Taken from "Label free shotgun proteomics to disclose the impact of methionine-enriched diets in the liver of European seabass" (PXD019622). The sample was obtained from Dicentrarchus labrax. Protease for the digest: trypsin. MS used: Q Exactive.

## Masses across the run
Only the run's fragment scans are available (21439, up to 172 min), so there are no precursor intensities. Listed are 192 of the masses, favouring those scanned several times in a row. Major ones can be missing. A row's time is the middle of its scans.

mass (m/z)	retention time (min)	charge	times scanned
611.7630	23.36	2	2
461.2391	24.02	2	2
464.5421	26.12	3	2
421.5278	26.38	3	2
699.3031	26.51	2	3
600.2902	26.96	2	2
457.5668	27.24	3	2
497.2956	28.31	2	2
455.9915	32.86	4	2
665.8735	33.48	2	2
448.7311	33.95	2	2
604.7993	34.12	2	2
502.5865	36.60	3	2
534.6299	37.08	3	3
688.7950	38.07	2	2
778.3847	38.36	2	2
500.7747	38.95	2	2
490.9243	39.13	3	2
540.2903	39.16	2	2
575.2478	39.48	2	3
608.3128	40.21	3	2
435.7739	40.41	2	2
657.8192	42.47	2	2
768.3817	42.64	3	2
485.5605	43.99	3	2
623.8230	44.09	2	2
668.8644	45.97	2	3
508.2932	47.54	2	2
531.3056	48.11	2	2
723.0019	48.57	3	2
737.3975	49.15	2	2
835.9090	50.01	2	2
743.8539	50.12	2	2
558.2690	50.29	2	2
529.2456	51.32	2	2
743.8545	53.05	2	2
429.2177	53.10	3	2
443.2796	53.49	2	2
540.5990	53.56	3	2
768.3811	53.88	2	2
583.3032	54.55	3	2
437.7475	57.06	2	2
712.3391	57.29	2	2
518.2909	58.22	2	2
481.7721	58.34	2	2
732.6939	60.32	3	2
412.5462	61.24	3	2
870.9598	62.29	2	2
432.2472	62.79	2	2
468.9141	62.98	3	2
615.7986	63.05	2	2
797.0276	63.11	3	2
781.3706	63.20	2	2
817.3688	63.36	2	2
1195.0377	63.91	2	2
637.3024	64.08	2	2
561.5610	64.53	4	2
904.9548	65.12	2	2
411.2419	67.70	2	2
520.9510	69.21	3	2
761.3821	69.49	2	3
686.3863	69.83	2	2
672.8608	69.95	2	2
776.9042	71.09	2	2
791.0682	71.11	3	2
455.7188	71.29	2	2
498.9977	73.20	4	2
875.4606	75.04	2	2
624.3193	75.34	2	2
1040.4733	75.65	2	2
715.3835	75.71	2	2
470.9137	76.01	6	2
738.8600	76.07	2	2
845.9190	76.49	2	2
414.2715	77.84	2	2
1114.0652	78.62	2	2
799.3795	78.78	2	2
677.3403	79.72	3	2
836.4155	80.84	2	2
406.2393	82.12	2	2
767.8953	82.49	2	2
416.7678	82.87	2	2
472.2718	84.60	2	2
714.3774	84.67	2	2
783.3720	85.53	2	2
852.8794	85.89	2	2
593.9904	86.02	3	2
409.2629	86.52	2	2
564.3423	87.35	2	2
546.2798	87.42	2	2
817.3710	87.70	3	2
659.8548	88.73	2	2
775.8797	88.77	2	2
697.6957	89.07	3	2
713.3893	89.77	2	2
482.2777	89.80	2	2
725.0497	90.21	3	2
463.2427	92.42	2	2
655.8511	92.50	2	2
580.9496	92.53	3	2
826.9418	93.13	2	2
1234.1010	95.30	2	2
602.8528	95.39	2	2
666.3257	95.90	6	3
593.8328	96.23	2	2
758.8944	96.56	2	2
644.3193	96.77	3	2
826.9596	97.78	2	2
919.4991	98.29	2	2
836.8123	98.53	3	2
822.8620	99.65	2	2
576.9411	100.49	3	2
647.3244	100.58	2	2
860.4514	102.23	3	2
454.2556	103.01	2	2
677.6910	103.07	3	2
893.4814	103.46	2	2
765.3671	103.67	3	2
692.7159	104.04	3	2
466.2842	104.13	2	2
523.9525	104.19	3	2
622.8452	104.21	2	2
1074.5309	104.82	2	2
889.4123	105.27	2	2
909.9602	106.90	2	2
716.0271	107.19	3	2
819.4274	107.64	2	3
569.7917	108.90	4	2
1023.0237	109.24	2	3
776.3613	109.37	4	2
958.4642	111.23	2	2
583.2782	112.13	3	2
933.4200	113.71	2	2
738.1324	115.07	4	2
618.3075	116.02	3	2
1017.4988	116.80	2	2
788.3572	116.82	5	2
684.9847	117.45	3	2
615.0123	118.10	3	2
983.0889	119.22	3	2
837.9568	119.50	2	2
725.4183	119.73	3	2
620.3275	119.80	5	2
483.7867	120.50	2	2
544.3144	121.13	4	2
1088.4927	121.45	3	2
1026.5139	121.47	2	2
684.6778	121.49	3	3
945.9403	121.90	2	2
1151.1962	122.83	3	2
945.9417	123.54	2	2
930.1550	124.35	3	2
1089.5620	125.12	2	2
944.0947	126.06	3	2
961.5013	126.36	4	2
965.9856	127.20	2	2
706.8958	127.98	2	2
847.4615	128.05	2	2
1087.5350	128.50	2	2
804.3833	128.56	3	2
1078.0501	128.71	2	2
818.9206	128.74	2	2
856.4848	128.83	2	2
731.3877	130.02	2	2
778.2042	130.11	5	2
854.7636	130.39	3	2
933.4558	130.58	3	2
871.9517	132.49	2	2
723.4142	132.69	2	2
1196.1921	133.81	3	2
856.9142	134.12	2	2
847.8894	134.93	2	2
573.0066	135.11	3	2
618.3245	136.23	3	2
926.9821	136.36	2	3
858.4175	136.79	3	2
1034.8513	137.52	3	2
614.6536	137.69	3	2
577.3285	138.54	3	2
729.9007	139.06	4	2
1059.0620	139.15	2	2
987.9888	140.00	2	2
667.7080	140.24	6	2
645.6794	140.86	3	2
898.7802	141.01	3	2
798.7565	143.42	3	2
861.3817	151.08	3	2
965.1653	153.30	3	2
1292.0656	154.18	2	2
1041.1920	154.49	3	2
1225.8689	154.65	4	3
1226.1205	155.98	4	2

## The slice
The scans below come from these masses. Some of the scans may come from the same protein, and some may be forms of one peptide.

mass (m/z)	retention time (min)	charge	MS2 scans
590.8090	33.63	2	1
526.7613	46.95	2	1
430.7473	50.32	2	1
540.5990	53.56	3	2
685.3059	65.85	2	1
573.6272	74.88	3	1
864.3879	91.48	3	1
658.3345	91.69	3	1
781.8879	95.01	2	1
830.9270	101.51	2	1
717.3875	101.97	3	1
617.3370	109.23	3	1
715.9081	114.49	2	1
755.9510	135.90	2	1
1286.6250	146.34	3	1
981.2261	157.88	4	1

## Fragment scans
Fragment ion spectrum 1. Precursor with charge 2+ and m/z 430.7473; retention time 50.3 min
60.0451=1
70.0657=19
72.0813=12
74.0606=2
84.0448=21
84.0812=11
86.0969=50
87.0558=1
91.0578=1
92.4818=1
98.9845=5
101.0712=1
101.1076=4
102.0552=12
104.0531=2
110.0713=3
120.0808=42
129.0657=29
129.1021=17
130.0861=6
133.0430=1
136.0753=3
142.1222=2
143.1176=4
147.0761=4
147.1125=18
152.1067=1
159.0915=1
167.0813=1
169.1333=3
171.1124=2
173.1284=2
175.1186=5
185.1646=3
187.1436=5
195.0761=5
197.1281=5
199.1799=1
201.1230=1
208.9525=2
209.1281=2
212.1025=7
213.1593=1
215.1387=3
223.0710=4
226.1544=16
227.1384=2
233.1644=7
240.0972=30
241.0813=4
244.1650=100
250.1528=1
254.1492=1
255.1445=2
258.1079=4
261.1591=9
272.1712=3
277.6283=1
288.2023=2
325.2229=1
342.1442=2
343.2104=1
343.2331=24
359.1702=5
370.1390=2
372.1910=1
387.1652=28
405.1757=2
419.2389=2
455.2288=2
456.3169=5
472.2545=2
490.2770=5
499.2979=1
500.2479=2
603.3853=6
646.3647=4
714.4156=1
Ion assignments: 244.17 -> y2, 86.10 -> immonium L/I, 120.08 -> immonium F, 240.10 -> b2-H2O, 387.17 -> b3-H2O, 343.23 -> y3, 84.04 -> immonium E-H2O, 70.07 -> immonium P, 147.11 -> y1, 129.10 -> y1-H2O, 226.15 -> y2-H2O, 102.06 -> a1, 72.08 -> immonium V, 84.08 -> immonium K-NH3, 261.16 -> int(FL), 233.16 -> int(FL-CO), 603.39 -> y5, 130.09 -> y1-NH3, 456.32 -> y4, 197.13 -> int(VP), 258.11 -> b2, 101.11 -> immonium K, 241.08 -> b2-NH3, 185.16 -> int(LV-CO), 169.13 -> int(VP-CO), 500.25 -> b4-H2O, 405.18 -> b3, 227.14 -> y2-NH3, 325.22 -> y3-H2O, 101.07 -> immonium Q, 714.42 -> y6-NH3, 213.16 -> int(LV)
Best candidate: EQFLVPK (confidence 99%)

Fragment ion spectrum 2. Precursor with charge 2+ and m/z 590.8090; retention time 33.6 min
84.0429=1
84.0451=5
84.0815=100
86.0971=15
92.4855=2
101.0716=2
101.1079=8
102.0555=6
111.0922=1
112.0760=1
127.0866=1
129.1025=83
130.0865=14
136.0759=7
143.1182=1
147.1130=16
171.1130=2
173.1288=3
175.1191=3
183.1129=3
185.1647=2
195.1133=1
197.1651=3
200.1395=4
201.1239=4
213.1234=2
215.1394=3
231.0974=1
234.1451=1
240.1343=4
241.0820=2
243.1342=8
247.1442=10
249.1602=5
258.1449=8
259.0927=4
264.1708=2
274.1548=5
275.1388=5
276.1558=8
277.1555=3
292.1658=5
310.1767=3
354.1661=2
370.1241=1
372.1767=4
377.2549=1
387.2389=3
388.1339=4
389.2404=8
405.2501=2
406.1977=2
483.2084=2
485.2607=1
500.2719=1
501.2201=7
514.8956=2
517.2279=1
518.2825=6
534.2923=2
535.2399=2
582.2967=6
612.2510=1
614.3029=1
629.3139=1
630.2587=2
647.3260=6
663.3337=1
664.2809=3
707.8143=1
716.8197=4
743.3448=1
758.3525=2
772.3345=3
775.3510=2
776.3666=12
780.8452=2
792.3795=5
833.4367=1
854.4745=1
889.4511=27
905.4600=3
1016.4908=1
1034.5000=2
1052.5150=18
Ion assignments: 84.08 -> immonium K-NH3, 129.10 -> y1-H2O, 889.45 -> y7, 1052.52 -> y8, 147.11 -> y1, 86.10 -> immonium L/I, 130.09 -> y1-NH3, 776.37 -> y6, 101.11 -> a1, 258.14 -> y2-H2O, 276.16 -> y2, 389.24 -> y3, 136.08 -> immonium Y, 501.22 -> int(LEEE), 647.33 -> y5, 102.06 -> immonium E, 518.28 -> y4, 582.30 -> prec-NH3^2+, 292.17 -> b2, 84.05 -> immonium E-H2O, 792.38 -> b6, 275.14 -> b2-NH3, 274.15 -> b2-H2O, 372.18 -> int(LEE), 388.13 -> int(EEE), 905.46 -> b7, 387.24 -> b3-H2O, 405.25 -> b3, 1034.50 -> b8, 758.35 -> y6-H2O, 264.17 -> a2, 406.20 -> int(YLE), 535.24 -> int(YLEE), 354.17 -> int(LEE-H2O), 775.35 -> b6-NH3, 534.29 -> b4, 370.12 -> int(EEE-H2O), 377.25 -> a3, 500.27 -> y4-H2O, 629.31 -> y5-H2O, 1016.49 -> b8-H2O, 663.33 -> b5
Best candidate: KYLEEELEK (confidence 99%)

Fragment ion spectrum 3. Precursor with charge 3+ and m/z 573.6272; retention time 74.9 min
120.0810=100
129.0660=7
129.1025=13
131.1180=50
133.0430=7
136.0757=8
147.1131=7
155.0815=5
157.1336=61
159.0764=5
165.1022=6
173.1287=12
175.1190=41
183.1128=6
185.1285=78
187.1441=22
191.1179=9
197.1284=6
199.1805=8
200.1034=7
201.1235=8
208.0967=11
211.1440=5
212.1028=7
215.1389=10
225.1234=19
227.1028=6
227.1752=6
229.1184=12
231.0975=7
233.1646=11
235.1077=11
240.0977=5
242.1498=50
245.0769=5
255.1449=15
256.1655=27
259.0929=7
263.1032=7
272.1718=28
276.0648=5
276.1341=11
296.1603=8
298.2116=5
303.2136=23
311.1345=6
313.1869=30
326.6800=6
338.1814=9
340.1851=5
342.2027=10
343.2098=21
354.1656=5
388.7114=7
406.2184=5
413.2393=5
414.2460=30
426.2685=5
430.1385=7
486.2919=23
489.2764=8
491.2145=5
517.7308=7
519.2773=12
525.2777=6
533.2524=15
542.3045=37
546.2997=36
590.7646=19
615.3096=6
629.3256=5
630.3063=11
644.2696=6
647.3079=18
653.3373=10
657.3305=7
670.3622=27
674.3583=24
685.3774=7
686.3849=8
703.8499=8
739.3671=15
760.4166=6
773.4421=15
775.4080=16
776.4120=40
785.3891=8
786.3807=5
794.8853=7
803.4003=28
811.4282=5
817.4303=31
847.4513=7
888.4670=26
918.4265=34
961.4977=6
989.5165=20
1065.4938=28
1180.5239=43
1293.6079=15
Ion assignments: 120.08 -> immonium F, 242.15 -> b2, 1180.52 -> y10, 175.12 -> y1, 546.30 -> y5, 918.43 -> y8, 313.19 -> b3, 414.25 -> y3-H2O, 1065.49 -> y9, 803.40 -> y7, 674.36 -> y6, 303.21 -> y2, 225.12 -> b2-NH3, 590.76 -> y10^2+, 647.31 -> y11^2+, 533.25 -> y9^2+, 1293.61 -> y11, 739.37 -> y13^2+, 342.20 -> int(LLD), 489.28 -> y4, 296.16 -> b3-NH3, 785.39 -> y7-H2O, 703.85 -> y12^2+, 657.33 -> y6-NH3, 794.89 -> y14-NH3^2+, 413.24 -> int(ALLD), 426.27 -> b4, 786.38 -> y7-NH3, 491.21 -> int(LDFD), 298.21 -> int(ALL)
Best candidate: LQALLDFDEQGGEKR (confidence 99%)

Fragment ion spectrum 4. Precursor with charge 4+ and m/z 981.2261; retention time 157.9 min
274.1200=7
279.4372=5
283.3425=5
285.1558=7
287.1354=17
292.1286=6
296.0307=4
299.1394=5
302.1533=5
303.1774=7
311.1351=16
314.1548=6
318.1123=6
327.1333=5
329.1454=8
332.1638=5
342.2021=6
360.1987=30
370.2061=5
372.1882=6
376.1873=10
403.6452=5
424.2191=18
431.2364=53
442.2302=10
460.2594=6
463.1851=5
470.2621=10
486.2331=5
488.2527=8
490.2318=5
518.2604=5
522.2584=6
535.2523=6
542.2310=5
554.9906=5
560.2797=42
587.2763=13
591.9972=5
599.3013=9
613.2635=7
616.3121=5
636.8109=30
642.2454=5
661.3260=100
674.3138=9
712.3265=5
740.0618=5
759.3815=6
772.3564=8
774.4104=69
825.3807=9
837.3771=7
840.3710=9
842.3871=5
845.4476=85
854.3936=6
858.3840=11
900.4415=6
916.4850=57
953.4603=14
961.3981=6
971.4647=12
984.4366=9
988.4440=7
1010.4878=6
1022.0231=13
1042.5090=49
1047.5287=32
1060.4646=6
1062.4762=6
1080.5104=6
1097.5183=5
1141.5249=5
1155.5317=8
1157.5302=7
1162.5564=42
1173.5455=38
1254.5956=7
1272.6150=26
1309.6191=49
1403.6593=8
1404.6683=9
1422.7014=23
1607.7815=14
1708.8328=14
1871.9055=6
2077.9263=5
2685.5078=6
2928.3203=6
Ion assignments: 661.33 -> y6, 845.45 -> y8, 774.41 -> y7, 916.49 -> y9, 431.24 -> y4, 1309.62 -> y12, 1042.51 -> b10, 560.28 -> y5, 1162.56 -> y11, 1173.55 -> b11, 1047.53 -> y10, 360.20 -> y3, 1272.62 -> b12, 1422.70 -> y13, 287.14 -> int(TGQ), 1607.78 -> y15, 1708.83 -> y16, 953.46 -> b9-H2O, 971.46 -> b9, 858.38 -> b8, 376.19 -> int(LFD), 470.26 -> b4, 599.30 -> b5, 840.37 -> b8-H2O, 1404.67 -> b13 M+1, 1155.53 -> b11-H2O, 1403.66 -> b13, 303.18 -> y2, 1254.60 -> b12-H2O, 274.12 -> int(MAA), 285.16 -> int(GVQ), 1871.91 -> y17, 342.20 -> b3, 372.19 -> int(SGVQ), 292.13 -> int(QY), 318.11 -> int(DMA), 314.15 -> int(MLS-H2O), 332.16 -> int(MLS), 299.14 -> int(YY-CO), 302.15 -> int(AMV), 327.13 -> int(YY)
Best candidate: VIEQEGDSIAMVMLSGVQYYTGQLFDMAAITEAGQR (confidence 99%)

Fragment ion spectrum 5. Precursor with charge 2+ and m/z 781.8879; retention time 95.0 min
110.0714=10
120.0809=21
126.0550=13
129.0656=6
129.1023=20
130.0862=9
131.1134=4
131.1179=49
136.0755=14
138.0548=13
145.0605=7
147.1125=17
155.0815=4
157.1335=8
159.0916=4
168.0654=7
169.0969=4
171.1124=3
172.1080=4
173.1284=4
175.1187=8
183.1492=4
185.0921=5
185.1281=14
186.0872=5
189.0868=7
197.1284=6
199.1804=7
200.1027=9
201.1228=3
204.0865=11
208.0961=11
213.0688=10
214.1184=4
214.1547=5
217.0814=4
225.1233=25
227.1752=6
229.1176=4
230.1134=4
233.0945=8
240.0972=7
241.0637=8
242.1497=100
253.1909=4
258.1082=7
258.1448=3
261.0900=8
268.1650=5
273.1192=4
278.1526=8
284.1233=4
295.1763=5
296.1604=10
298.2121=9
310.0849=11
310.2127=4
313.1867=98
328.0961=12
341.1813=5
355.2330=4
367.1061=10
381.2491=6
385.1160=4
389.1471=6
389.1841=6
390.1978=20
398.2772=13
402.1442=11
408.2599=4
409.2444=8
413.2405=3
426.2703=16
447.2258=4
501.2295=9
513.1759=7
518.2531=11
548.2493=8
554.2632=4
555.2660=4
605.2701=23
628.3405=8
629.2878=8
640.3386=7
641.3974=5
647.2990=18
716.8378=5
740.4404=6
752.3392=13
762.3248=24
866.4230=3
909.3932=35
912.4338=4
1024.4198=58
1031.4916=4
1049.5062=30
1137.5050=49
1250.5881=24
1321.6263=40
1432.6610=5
Against scan 3, this peptide measures about 156.10 Da lighter. Recurring here: scan 3's b2, b3 and b4. Moved by the same mass: scan 3's y2 to 147.11 (y1 here), y5 to 390.20 (y4 here), y6 to 518.25 (y5 here), y7 to 647.30 (y6 here), y8 to 762.32 (y7 here).
Ion assignments: 242.15 -> b2, 313.19 -> b3, 1024.42 -> y9, 1137.51 -> y10, 1321.63 -> y12, 909.39 -> y8, 225.12 -> b2-NH3, 762.32 -> y7, 1250.59 -> y11, 120.08 -> immonium F, 129.10 -> y1-H2O, 390.20 -> y4, 647.30 -> y6, 147.11 -> y1, 426.27 -> b4, 185.13 -> int(AL), 398.28 -> a4, 518.25 -> y5, 296.16 -> b3-NH3, 130.09 -> y1-NH3, 298.21 -> int(ALL), 501.23 -> y5-NH3, 200.10 -> int(QA), 409.24 -> b4-NH3, 157.13 -> int(AL-CO), 629.29 -> y6-H2O, 258.11 -> int(EQ), 199.18 -> int(LL-CO), 240.10 -> int(EQ-H2O), 227.18 -> int(LL), 186.09 -> int(QG), 716.84 -> y13-NH3^2+, 295.18 -> b3-H2O, 214.15 -> a2, 1432.66 -> y13-NH3, 172.11 -> int(QA-CO), 230.11 -> int(EQ-CO), 229.12 -> int(LD), 408.26 -> b4-H2O, 258.14 -> y2-H2O, 413.24 -> int(ALLD), 201.12 -> int(LD-CO)
Best candidate: LQALLDFDEQGGEK (confidence 99%)

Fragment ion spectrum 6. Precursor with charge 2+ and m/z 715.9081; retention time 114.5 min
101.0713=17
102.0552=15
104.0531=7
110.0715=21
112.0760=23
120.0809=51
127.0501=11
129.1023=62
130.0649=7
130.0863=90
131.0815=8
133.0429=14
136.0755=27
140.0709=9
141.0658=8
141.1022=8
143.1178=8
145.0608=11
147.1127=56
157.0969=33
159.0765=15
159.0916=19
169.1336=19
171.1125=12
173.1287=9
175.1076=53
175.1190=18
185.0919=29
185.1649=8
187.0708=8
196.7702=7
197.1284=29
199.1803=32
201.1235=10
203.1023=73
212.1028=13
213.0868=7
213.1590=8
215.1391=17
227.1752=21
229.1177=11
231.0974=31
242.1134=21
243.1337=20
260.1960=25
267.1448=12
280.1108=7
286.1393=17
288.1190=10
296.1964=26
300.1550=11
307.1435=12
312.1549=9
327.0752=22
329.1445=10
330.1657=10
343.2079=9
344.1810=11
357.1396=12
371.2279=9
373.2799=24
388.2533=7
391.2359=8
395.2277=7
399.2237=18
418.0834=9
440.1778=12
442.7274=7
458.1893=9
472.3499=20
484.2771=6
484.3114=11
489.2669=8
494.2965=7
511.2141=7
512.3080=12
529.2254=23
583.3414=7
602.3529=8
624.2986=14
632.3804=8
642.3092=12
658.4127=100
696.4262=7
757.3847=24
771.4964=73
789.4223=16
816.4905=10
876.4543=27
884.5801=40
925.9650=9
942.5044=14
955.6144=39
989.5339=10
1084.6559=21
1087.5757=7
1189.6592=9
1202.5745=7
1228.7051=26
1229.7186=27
Ion assignments: 658.41 -> y6, 130.09 -> y1-NH3, 203.10 -> b2, 771.50 -> y7, 129.10 -> y1-H2O, 147.11 -> y1, 175.11 -> a2, 884.58 -> y8, 955.61 -> y9, 185.09 -> b2-H2O, 1229.72 -> y12 M+1, 1228.71 -> y12, 260.20 -> y2, 373.28 -> y3, 529.23 -> b6-H2O, 242.11 -> b3-H2O, 1084.66 -> y10, 472.35 -> y4, 399.22 -> int(LGEV), 286.14 -> int(GEV), 102.06 -> immonium E, 642.31 -> b7-H2O, 300.16 -> int(LGE), 288.12 -> int(SEA), 329.14 -> b4-H2O, 458.19 -> b5-H2O
Best candidate: TTGSEALLGEVLLK (confidence 99%)

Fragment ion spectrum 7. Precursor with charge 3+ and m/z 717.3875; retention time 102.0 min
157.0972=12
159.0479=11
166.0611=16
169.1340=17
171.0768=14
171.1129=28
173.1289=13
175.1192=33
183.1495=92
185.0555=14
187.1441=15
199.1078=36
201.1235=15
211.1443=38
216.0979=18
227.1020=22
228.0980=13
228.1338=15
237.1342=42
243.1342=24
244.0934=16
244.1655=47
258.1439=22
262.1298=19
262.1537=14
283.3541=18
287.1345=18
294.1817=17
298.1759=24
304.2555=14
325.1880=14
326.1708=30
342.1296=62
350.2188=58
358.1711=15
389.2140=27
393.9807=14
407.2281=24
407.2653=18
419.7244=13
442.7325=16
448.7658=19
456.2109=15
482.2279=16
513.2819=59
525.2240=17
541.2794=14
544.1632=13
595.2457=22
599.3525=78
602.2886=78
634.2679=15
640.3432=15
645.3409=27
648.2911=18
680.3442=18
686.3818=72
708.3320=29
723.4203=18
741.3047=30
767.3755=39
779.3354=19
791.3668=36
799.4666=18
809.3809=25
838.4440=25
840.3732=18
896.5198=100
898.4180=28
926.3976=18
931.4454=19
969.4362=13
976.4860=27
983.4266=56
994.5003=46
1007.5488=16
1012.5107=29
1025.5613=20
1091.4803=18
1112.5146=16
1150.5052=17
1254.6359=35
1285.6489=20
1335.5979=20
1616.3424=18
Ion assignments: 896.52 -> y8, 599.35 -> y5, 686.38 -> y6, 513.28 -> b4, 350.22 -> b3, 994.50 -> b9-H2O, 237.13 -> b2, 1254.64 -> b11, 326.17 -> int(PLD), 1012.51 -> b9, 389.21 -> y3, 838.44 -> b7, 298.18 -> int(PIS), 258.14 -> y2-NH3, 1025.56 -> y9, 448.77 -> y8^2+, 723.42 -> b6, 799.47 -> y7, 1007.55 -> y9-H2O, 325.19 -> int(PLN), 419.72 -> b7^2+
Best candidate: VHIYPLDSSIEPISPLNQK (confidence 99%)

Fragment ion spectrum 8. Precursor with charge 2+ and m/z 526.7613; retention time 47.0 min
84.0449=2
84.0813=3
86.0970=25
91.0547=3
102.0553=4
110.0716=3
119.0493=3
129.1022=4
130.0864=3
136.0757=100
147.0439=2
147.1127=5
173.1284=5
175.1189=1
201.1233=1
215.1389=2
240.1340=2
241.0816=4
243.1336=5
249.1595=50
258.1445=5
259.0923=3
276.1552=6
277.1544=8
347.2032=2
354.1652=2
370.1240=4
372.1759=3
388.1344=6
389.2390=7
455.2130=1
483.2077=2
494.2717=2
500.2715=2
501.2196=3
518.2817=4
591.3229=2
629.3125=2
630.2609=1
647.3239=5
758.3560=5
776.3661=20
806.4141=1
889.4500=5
Relative to scan 2, the neutral mass is about 128.10 Da lighter. The peaks in common include that scan's y1, y2, y3, y4, y5, y6 and y7. Moved by the same mass: scan 2's b3 to 277.15 (b2 here).
Ion assignments: 136.08 -> immonium Y, 249.16 -> a2, 86.10 -> immonium L/I, 776.37 -> y6, 277.15 -> b2, 389.24 -> y3, 388.13 -> int(EEE), 276.16 -> y2, 889.45 -> y7, 647.32 -> y5, 243.13 -> int(LE), 258.14 -> y2-H2O, 147.11 -> y1, 758.36 -> y6-H2O, 129.10 -> y1-H2O, 518.28 -> y4, 241.08 -> int(EE-H2O), 102.06 -> immonium E, 370.12 -> int(EEE-H2O), 259.09 -> int(EE), 84.08 -> immonium K-NH3, 501.22 -> int(LEEE), 130.09 -> y1-NH3, 372.18 -> int(LEE), 215.14 -> int(LE-CO), 84.04 -> immonium E-H2O, 354.17 -> int(LEE-H2O), 500.27 -> y4-H2O, 629.31 -> y5-H2O
Best candidate: YLEEELEK (confidence 99%)

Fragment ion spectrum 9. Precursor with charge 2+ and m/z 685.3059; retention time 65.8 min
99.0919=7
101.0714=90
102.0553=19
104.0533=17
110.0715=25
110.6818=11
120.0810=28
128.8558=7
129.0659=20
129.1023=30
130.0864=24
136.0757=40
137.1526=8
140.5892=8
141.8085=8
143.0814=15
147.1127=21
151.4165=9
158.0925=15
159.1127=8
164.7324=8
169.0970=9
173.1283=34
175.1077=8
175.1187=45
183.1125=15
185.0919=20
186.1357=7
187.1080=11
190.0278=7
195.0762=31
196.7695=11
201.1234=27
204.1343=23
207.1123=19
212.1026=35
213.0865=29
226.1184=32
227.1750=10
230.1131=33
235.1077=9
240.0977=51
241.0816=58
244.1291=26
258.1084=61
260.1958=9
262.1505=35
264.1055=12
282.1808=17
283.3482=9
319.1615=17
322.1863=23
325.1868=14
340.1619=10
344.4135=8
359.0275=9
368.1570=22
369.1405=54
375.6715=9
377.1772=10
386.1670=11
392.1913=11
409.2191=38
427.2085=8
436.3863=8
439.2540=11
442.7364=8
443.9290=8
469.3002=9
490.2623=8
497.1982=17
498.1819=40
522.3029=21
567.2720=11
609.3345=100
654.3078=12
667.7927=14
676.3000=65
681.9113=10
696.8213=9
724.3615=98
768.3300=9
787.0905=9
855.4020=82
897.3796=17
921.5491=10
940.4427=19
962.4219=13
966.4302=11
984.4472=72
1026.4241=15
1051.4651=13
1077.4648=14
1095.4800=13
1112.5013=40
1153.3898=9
Ion assignments: 609.33 -> y5, 724.36 -> y6, 101.07 -> a1, 855.40 -> y7, 984.45 -> y8, 676.30 -> prec-H2O^2+, 258.11 -> b2, 241.08 -> b2-NH3, 369.14 -> b3-NH3, 240.10 -> b2-H2O, 175.12 -> y1, 1112.50 -> y9, 498.18 -> b4-NH3, 409.22 -> y3, 173.13 -> int(SL-CO), 230.11 -> a2, 120.08 -> immonium F, 201.12 -> int(SL), 322.19 -> y2, 368.16 -> b3-H2O, 522.30 -> y4, 102.06 -> immonium E, 207.11 -> int(SF-CO), 497.20 -> b4-H2O, 104.05 -> immonium M, 183.11 -> int(SL-H2O), 158.09 -> y1-NH3, 1095.48 -> y9-NH3, 966.43 -> y8-H2O, 392.19 -> y3-NH3, 386.17 -> b3, 235.11 -> int(SF)
Best candidate: QEQEMDSLSFR (confidence 99%)

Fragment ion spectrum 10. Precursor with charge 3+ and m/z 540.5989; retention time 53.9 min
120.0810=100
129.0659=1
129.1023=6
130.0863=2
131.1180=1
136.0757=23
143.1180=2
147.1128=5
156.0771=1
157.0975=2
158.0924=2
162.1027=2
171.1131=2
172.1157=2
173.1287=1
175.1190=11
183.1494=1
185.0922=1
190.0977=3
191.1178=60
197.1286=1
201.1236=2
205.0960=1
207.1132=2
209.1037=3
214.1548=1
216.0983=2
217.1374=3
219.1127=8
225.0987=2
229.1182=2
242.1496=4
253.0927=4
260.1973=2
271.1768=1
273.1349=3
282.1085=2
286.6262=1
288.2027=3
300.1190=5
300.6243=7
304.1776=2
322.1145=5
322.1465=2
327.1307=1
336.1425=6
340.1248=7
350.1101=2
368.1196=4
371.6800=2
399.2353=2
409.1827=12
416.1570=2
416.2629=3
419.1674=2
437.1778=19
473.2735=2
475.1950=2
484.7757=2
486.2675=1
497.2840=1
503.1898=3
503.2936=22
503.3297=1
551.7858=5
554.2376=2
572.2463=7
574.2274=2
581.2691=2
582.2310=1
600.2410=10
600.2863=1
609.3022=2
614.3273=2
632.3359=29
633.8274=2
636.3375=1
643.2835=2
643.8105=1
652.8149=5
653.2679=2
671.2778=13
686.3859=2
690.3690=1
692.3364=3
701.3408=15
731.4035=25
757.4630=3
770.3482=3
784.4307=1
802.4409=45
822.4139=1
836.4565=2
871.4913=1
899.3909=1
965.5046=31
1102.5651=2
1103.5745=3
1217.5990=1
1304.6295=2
Ion assignments: 120.08 -> immonium F, 191.12 -> a2, 802.44 -> y7, 965.50 -> y8, 632.34 -> y5, 731.40 -> y6, 136.08 -> immonium Y, 503.29 -> y4, 437.18 -> int(PSDH), 701.34 -> y12^2+, 671.28 -> int(PSDHYA), 175.12 -> y1, 600.24 -> int(PSDHY), 219.11 -> b2, 340.12 -> int(SDH), 551.79 -> y9^2+, 652.81 -> y11^2+, 322.11 -> int(SDH-H2O), 300.12 -> int(PSD), 253.09 -> int(DH), 242.15 -> int(QI), 692.34 -> y12-H2O^2+, 288.20 -> y2, 416.26 -> y3, 1103.57 -> y9 M+1, 503.19 -> int(SDHY), 614.33 -> y5-H2O, 225.10 -> int(DH-CO), 399.24 -> y3-NH3, 201.12 -> int(VE-CO), 1102.57 -> y9, 157.10 -> int(PS-CO), 216.10 -> int(SQ), 416.16 -> int(DHY), 609.30 -> y10^2+, 143.12 -> int(AV-CO), 158.09 -> y1-NH3, 229.12 -> int(VE), 1304.63 -> y11, 282.11 -> int(PSD-H2O), 171.11 -> int(AV), 271.18 -> y2-NH3, 1217.60 -> y10, 214.15 -> int(QI-CO), 643.81 -> y11-H2O^2+, 185.09 -> int(PS), 784.43 -> y7-H2O, 486.27 -> y4-NH3
Best candidate: AFPSDHYAVESQIR (confidence 99%)

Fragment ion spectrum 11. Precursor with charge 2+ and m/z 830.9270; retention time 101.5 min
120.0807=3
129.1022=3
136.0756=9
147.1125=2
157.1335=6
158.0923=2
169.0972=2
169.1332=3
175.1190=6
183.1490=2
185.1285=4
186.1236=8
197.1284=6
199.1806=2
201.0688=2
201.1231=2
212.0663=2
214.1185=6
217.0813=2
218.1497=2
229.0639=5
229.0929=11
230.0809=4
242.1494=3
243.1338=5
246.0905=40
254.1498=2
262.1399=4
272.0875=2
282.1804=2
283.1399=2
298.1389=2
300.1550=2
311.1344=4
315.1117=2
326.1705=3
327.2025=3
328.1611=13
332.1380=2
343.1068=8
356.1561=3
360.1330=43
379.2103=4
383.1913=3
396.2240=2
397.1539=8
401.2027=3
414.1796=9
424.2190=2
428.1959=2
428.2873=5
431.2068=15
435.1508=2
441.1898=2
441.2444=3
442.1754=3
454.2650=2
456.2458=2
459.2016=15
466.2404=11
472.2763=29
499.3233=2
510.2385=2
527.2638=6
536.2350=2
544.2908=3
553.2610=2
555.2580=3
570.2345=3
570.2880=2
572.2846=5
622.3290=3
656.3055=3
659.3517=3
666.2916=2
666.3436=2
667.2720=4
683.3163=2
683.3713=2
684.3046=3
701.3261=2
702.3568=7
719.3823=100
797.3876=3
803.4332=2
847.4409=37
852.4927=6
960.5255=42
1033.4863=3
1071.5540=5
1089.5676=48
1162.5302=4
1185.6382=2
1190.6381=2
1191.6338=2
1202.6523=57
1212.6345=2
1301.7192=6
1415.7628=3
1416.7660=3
Ion assignments: 719.38 -> y7, 1202.65 -> y11, 1089.57 -> y10, 360.13 -> b3, 960.53 -> y9, 246.09 -> b2, 847.44 -> y8, 459.20 -> b4, 431.21 -> a4, 328.16 -> int(NNV), 466.24 -> y4, 229.09 -> int(NN), 186.12 -> int(NV-CO), 343.11 -> b3-NH3, 702.36 -> y7-NH3, 175.12 -> y1, 1301.72 -> y12, 214.12 -> int(NV), 1071.55 -> y10-H2O, 229.06 -> b2-NH3, 572.28 -> b5, 243.13 -> int(LE), 379.21 -> y3, 327.20 -> int(NVL), 797.39 -> b7-NH3, 555.26 -> b5-NH3, 442.18 -> b4-NH3, 1416.77 -> y13 M+1, 684.30 -> b6-NH3, 120.08 -> immonium F, 622.33 -> y6, 242.15 -> int(LQ), 441.24 -> int(NNVL), 1415.76 -> y13, 544.29 -> a5, 283.14 -> int(QPG), 332.14 -> a3, 701.33 -> b6, 254.15 -> int(PGV), 683.32 -> b6-H2O, 396.22 -> int(LQPG), 158.09 -> y1-NH3, 456.25 -> int(NVLE), 441.19 -> b4-H2O
Best candidate: MNNVLELQPGVSGFR (confidence 99%)

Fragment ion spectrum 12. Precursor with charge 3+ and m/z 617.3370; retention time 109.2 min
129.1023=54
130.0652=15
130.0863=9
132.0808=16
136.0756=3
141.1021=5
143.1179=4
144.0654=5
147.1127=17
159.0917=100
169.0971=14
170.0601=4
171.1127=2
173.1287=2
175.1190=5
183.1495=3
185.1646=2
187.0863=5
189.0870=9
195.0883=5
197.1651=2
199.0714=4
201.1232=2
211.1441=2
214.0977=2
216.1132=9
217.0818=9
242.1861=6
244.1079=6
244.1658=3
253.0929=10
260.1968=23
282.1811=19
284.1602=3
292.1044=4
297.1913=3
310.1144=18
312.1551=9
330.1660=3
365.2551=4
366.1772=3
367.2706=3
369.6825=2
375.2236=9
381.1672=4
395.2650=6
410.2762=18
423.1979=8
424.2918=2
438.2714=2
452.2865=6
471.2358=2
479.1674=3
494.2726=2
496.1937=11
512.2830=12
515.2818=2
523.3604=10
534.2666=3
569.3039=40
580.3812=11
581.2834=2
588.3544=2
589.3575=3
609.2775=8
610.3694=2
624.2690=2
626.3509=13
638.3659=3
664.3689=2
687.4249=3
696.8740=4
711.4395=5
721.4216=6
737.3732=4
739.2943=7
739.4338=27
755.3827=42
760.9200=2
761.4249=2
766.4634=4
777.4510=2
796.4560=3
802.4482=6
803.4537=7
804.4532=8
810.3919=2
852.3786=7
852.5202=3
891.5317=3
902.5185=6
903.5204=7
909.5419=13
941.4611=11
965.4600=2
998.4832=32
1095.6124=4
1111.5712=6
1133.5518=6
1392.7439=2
Ion assignments: 159.09 -> immonium W, 129.10 -> y1-H2O, 755.38 -> y6, 569.30 -> y5, 998.48 -> y8, 739.43 -> b7, 260.20 -> y2, 282.18 -> int(PAL), 410.28 -> int(IKPA), 310.11 -> int(GHD), 147.11 -> y1, 169.10 -> int(PA), 909.54 -> b9, 626.35 -> b6, 512.28 -> y4, 496.19 -> int(WGHD), 941.46 -> y7, 253.09 -> int(HD), 312.16 -> b3-H2O, 375.22 -> y3, 216.11 -> int(GW-CO), 189.09 -> a2, 130.09 -> y1-NH3, 217.08 -> b2, 423.20 -> int(GHDL), 395.27 -> int(PALL), 242.19 -> y2-H2O, 721.42 -> b7-H2O, 244.11 -> int(GW), 452.29 -> int(PALLG), 1111.57 -> y9, 711.44 -> a7, 141.10 -> int(PA-CO), 195.09 -> int(GH), 381.17 -> int(WGH), 199.07 -> b2-H2O, 737.37 -> y6-H2O, 143.12 -> int(LG-CO), 696.87 -> y12^2+, 1095.61 -> b10, 297.19 -> int(KPA), 891.53 -> b9-H2O, 852.52 -> b8, 330.17 -> b3, 638.37 -> int(PALLGW), 366.18 -> int(HDL), 171.11 -> int(LG), 369.68 -> y6-NH3^2+, 494.27 -> y4-H2O, 761.42 -> y13^2+ M+1, 471.24 -> y7^2+, 1392.74 -> y12, 760.92 -> y13^2+
Best candidate: DTIKPALLGWWGHDLK (confidence 99%)

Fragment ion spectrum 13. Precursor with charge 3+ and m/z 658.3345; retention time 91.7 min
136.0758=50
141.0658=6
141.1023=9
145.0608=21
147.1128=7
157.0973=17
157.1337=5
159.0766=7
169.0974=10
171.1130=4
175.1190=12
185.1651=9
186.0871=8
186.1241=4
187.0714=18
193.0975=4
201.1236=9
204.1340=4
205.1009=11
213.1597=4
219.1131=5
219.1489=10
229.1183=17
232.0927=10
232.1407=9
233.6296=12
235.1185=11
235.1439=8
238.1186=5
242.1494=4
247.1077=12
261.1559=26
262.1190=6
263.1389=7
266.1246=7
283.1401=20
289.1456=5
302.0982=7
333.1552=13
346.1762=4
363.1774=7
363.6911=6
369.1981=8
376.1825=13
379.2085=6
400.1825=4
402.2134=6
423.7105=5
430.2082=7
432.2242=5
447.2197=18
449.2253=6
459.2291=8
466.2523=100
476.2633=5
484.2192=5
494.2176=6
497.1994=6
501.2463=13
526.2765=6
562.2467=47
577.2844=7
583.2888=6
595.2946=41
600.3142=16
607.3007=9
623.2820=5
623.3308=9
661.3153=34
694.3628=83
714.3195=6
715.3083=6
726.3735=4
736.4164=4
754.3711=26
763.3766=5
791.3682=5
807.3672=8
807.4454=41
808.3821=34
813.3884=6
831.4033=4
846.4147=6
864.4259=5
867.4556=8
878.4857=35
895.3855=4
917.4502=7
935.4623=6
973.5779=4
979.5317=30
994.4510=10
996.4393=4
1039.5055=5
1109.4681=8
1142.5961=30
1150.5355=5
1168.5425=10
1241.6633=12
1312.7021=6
Ion assignments: no assignments
Best candidate: unassigned

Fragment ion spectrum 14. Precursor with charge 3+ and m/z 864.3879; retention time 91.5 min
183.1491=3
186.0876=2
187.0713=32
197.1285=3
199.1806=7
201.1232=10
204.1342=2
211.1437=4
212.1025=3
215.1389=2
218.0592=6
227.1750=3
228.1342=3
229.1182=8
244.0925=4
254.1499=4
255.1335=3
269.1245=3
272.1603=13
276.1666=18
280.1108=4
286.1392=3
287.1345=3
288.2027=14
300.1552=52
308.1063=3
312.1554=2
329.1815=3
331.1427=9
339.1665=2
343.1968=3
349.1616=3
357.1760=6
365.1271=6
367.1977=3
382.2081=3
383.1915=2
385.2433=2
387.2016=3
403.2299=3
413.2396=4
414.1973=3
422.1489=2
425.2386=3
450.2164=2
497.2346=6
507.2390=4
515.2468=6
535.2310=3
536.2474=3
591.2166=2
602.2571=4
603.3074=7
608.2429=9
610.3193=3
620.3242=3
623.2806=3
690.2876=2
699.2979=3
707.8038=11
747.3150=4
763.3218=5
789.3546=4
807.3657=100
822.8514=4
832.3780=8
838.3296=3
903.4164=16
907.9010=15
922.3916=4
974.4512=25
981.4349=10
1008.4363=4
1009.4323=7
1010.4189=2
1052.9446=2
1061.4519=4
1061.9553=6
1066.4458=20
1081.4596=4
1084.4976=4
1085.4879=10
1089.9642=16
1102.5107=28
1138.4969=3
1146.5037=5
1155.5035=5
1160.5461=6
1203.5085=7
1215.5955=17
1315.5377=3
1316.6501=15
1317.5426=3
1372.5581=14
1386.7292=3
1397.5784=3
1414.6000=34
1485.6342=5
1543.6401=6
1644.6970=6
Ion assignments: 807.37 -> y7, 300.16 -> b3, 1414.60 -> y13, 187.07 -> b2, 1066.45 -> y10, 276.17 -> y2, 1089.96 -> y20^2+, 907.90 -> y17^2+, 272.16 -> a3, 707.80 -> y13^2+, 981.43 -> y18^2+, 608.24 -> int(PNHGSD), 331.14 -> int(LGC(+57.02)), 199.18 -> int(IL-CO), 1203.51 -> y11, 1009.43 -> y9, 365.13 -> int(GC(+57.02)F), 218.06 -> int(GC(+57.02)), 1061.96 -> y19^2+ M+1, 1543.64 -> y14, 1644.70 -> y15, 1146.50 -> y21^2+, 763.32 -> y14-H2O^2+, 822.85 -> y15^2+, 602.26 -> y11^2+, 413.24 -> b4, 1061.45 -> y19^2+, 280.11 -> int(C(+57.02)F-CO), 789.35 -> y7-H2O, 922.39 -> y8, 197.13 -> int(LT-H2O), 212.10 -> int(PN), 1317.54 -> y12, 623.28 -> y5, 227.18 -> int(IL), 1397.58 -> y13-NH3, 536.25 -> y4, 349.16 -> int(PNH), 308.11 -> int(C(+57.02)F), 387.20 -> y3-H2O, 215.14 -> int(LT), 385.24 -> a4, 1052.94 -> y19-NH3^2+, 422.15 -> int(GC(+57.02)FG)
Best candidate: GEILGC(+57.02)FGLTEPNHGSDPSSMETR (confidence 99%)

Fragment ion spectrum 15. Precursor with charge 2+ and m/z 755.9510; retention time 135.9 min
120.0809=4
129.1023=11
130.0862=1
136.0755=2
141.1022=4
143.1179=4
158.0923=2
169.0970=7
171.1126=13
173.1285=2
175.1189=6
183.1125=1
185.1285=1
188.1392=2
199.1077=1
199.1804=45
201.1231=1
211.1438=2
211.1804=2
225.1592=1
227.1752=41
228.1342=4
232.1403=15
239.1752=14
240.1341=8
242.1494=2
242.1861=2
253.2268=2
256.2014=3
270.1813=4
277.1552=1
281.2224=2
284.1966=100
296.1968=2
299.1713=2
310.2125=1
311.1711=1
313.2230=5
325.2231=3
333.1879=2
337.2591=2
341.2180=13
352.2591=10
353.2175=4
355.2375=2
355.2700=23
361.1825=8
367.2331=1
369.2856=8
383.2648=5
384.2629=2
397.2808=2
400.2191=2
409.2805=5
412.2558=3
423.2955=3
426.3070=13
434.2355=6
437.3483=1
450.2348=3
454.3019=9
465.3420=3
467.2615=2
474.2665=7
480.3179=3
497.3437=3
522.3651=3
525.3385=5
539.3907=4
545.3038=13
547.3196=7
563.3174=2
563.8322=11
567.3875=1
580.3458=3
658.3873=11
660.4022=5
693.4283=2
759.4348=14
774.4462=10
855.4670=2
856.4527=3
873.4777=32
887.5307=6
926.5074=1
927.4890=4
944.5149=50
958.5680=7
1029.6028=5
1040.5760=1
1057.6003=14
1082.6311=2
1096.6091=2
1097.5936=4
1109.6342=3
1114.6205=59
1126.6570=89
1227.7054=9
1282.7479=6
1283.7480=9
Ion assignments: 284.20 -> b3, 1114.62 -> y11, 944.51 -> y9, 873.48 -> y8, 232.14 -> y2, 1057.60 -> y10, 759.43 -> y7, 341.22 -> int(GLLG), 426.31 -> a5, 171.11 -> b2, 545.30 -> y5, 658.39 -> y6, 1227.71 -> y12, 454.30 -> b5, 361.18 -> y3, 369.29 -> a4, 474.27 -> y4, 175.12 -> y1, 539.39 -> a6, 927.49 -> y9-NH3, 1097.59 -> y11-NH3, 143.12 -> a2, 856.45 -> y8-NH3, 256.20 -> a3, 397.28 -> b4, 1096.61 -> y11-H2O, 242.15 -> int(GLA), 299.17 -> int(LAN), 400.22 -> int(LANT), 158.09 -> y1-NH3, 855.47 -> y8-H2O, 926.51 -> y9-H2O, 567.39 -> b6, 1040.58 -> y10-NH3, 185.13 -> int(LA)
Best candidate: LGLLGLANTLAIEGR (confidence 99%)
Probably mixed in: LIGVPAALNLITTGR, charge 2, m/z 754.96; its peaks: 227.18 -> b2, 333.19 -> y3, 383.26 -> b4, 434.24 -> y4, 480.32 -> b5, 547.32 -> y5, 660.40 -> y6, 774.45 -> y7, 887.53 -> y8, 958.57 -> y9, 1029.60 -> y10, 1126.66 -> y11, 1282.75 -> y13

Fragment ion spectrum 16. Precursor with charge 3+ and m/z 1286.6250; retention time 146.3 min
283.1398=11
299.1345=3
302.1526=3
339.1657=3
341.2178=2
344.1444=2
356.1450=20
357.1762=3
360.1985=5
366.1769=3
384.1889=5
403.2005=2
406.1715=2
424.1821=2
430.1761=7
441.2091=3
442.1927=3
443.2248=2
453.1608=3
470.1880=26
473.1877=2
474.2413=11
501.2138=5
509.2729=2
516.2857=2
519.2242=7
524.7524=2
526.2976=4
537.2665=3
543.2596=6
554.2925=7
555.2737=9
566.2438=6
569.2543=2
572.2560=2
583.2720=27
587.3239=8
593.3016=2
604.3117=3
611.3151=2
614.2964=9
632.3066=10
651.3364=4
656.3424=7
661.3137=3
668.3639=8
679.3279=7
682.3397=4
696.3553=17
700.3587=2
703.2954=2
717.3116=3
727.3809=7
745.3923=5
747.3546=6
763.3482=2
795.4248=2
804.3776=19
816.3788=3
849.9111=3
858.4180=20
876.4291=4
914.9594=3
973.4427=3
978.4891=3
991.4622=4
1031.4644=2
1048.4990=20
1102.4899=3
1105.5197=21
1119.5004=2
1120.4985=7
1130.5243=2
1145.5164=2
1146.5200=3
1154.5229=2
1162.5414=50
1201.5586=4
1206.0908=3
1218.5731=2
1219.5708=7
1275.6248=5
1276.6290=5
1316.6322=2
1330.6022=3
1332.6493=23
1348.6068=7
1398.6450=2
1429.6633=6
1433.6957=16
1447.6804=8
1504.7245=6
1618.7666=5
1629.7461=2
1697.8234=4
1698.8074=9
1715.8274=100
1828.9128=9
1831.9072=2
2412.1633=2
Ion assignments: 1715.83 -> y17, 1162.54 -> y11, 583.27 -> int(PEENL), 470.19 -> int(PEEN), 1332.65 -> y13, 1105.52 -> y10, 858.42 -> y17^2+, 1048.50 -> y9, 356.15 -> int(PEE), 804.38 -> y7, 696.36 -> int(PEENLL), 1433.70 -> y14, 474.24 -> y4, 283.14 -> int(PNA), 632.31 -> b7, 1698.81 -> y17-NH3, 614.30 -> b7-H2O, 1828.91 -> y18, 1447.68 -> b14, 587.32 -> y5, 727.38 -> b8-H2O, 1120.50 -> b11, 1219.57 -> b12, 554.29 -> int(PNATGL), 519.22 -> b6, 1348.61 -> b13, 1504.72 -> y15, 747.35 -> y6, 1429.66 -> b14-H2O, 360.20 -> y3, 1275.62 -> y12, 1276.63 -> y12 M+1, 384.19 -> int(PNAT), 501.21 -> b6-H2O, 1618.77 -> y16, 745.39 -> b8, 1697.82 -> y17-H2O, 991.46 -> b10, 1201.56 -> b12-H2O, 876.43 -> b9, 339.17 -> int(ENL-H2O), 1330.60 -> b13-H2O, 604.31 -> a7, 849.91 -> y17-NH3^2+, 1102.49 -> b11-H2O, 914.96 -> y18^2+, 1206.09 -> y23^2+, 357.18 -> int(ENL), 973.44 -> b10-H2O, 441.21 -> int(PNATG), 1146.52 -> y11-NH3 M+1, 302.15 -> int(GMI), 1145.52 -> y11-NH3, 341.22 -> int(NLL), 473.19 -> int(DEVE), 524.75 -> y9^2+, 344.14 -> int(DEV), 1031.46 -> y9-NH3, 403.20 -> int(TGMI)
Best candidate: ASATGMILMDEVEVPEENLLPNATGLGGPFGC(+57.02)LNNAR (confidence 99%)

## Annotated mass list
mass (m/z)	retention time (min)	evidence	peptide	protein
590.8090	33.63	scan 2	KYLEEELEK	KYNU
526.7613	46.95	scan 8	YLEEELEK	KYNU
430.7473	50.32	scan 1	EQFLVPK	KYNU
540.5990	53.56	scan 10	AFPSDHYAVESQIR	KYNU
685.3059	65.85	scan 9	QEQEMDSLSFR	ppp1r21
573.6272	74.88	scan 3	LQALLDFDEQGGEKR	mvp
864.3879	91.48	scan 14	GEILGC(+57.02)FGLTEPNHGSDPSSMETR	Glutaryl-CoA dehydrogenase, mitochondrial (A0A8C4NQ09)
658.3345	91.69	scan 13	no label	-
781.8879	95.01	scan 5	LQALLDFDEQGGEK	mvp
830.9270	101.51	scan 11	MNNVLELQPGVSGFR	KYNU
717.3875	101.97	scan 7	VHIYPLDSSIEPISPLNQK	ppp1r21
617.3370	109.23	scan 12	DTIKPALLGWWGHDLK	KYNU
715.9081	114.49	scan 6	TTGSEALLGEVLLK	si:ch211-198a12.6
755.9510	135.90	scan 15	LGLLGLANTLAIEGR	hsd17b4
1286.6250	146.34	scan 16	ASATGMILMDEVEVPEENLLPNATGLGGPFGC(+57.02)LNNAR	Glutaryl-CoA dehydrogenase, mitochondrial (A0A8C4NQ09)
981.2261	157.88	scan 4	VIEQEGDSIAMVMLSGVQYYTGQLFDMAAITEAGQR	KYNU

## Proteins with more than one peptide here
- Scans 1, 2, 4, 8, 10, 11 and 12: 7 peptides of Kynureninase (KYNU, A0A8C4ECR1). These scans cover residues 44-50, 85-93, 164-177, 207-242, 296-311 and 316-330 of its 469 residues.
- Scans 3 and 5: 2 peptides of Major vault protein (mvp, A0A8C4DMN4). These scans cover residues 136-150 of its 883 residues.
- Scans 7 and 9: 2 peptides of Protein phosphatase 1 regulatory subunit 21 (ppp1r21, A0A8C4EMT4). These scans cover residues 56-66 and 282-300 of its 785 residues.
- Scans 14 and 16: 2 peptides of Glutaryl-CoA dehydrogenase, mitochondrial (LOC127355965, A0A8C4NQ09). These scans cover residues 173-196 and 260-296 of its 440 residues.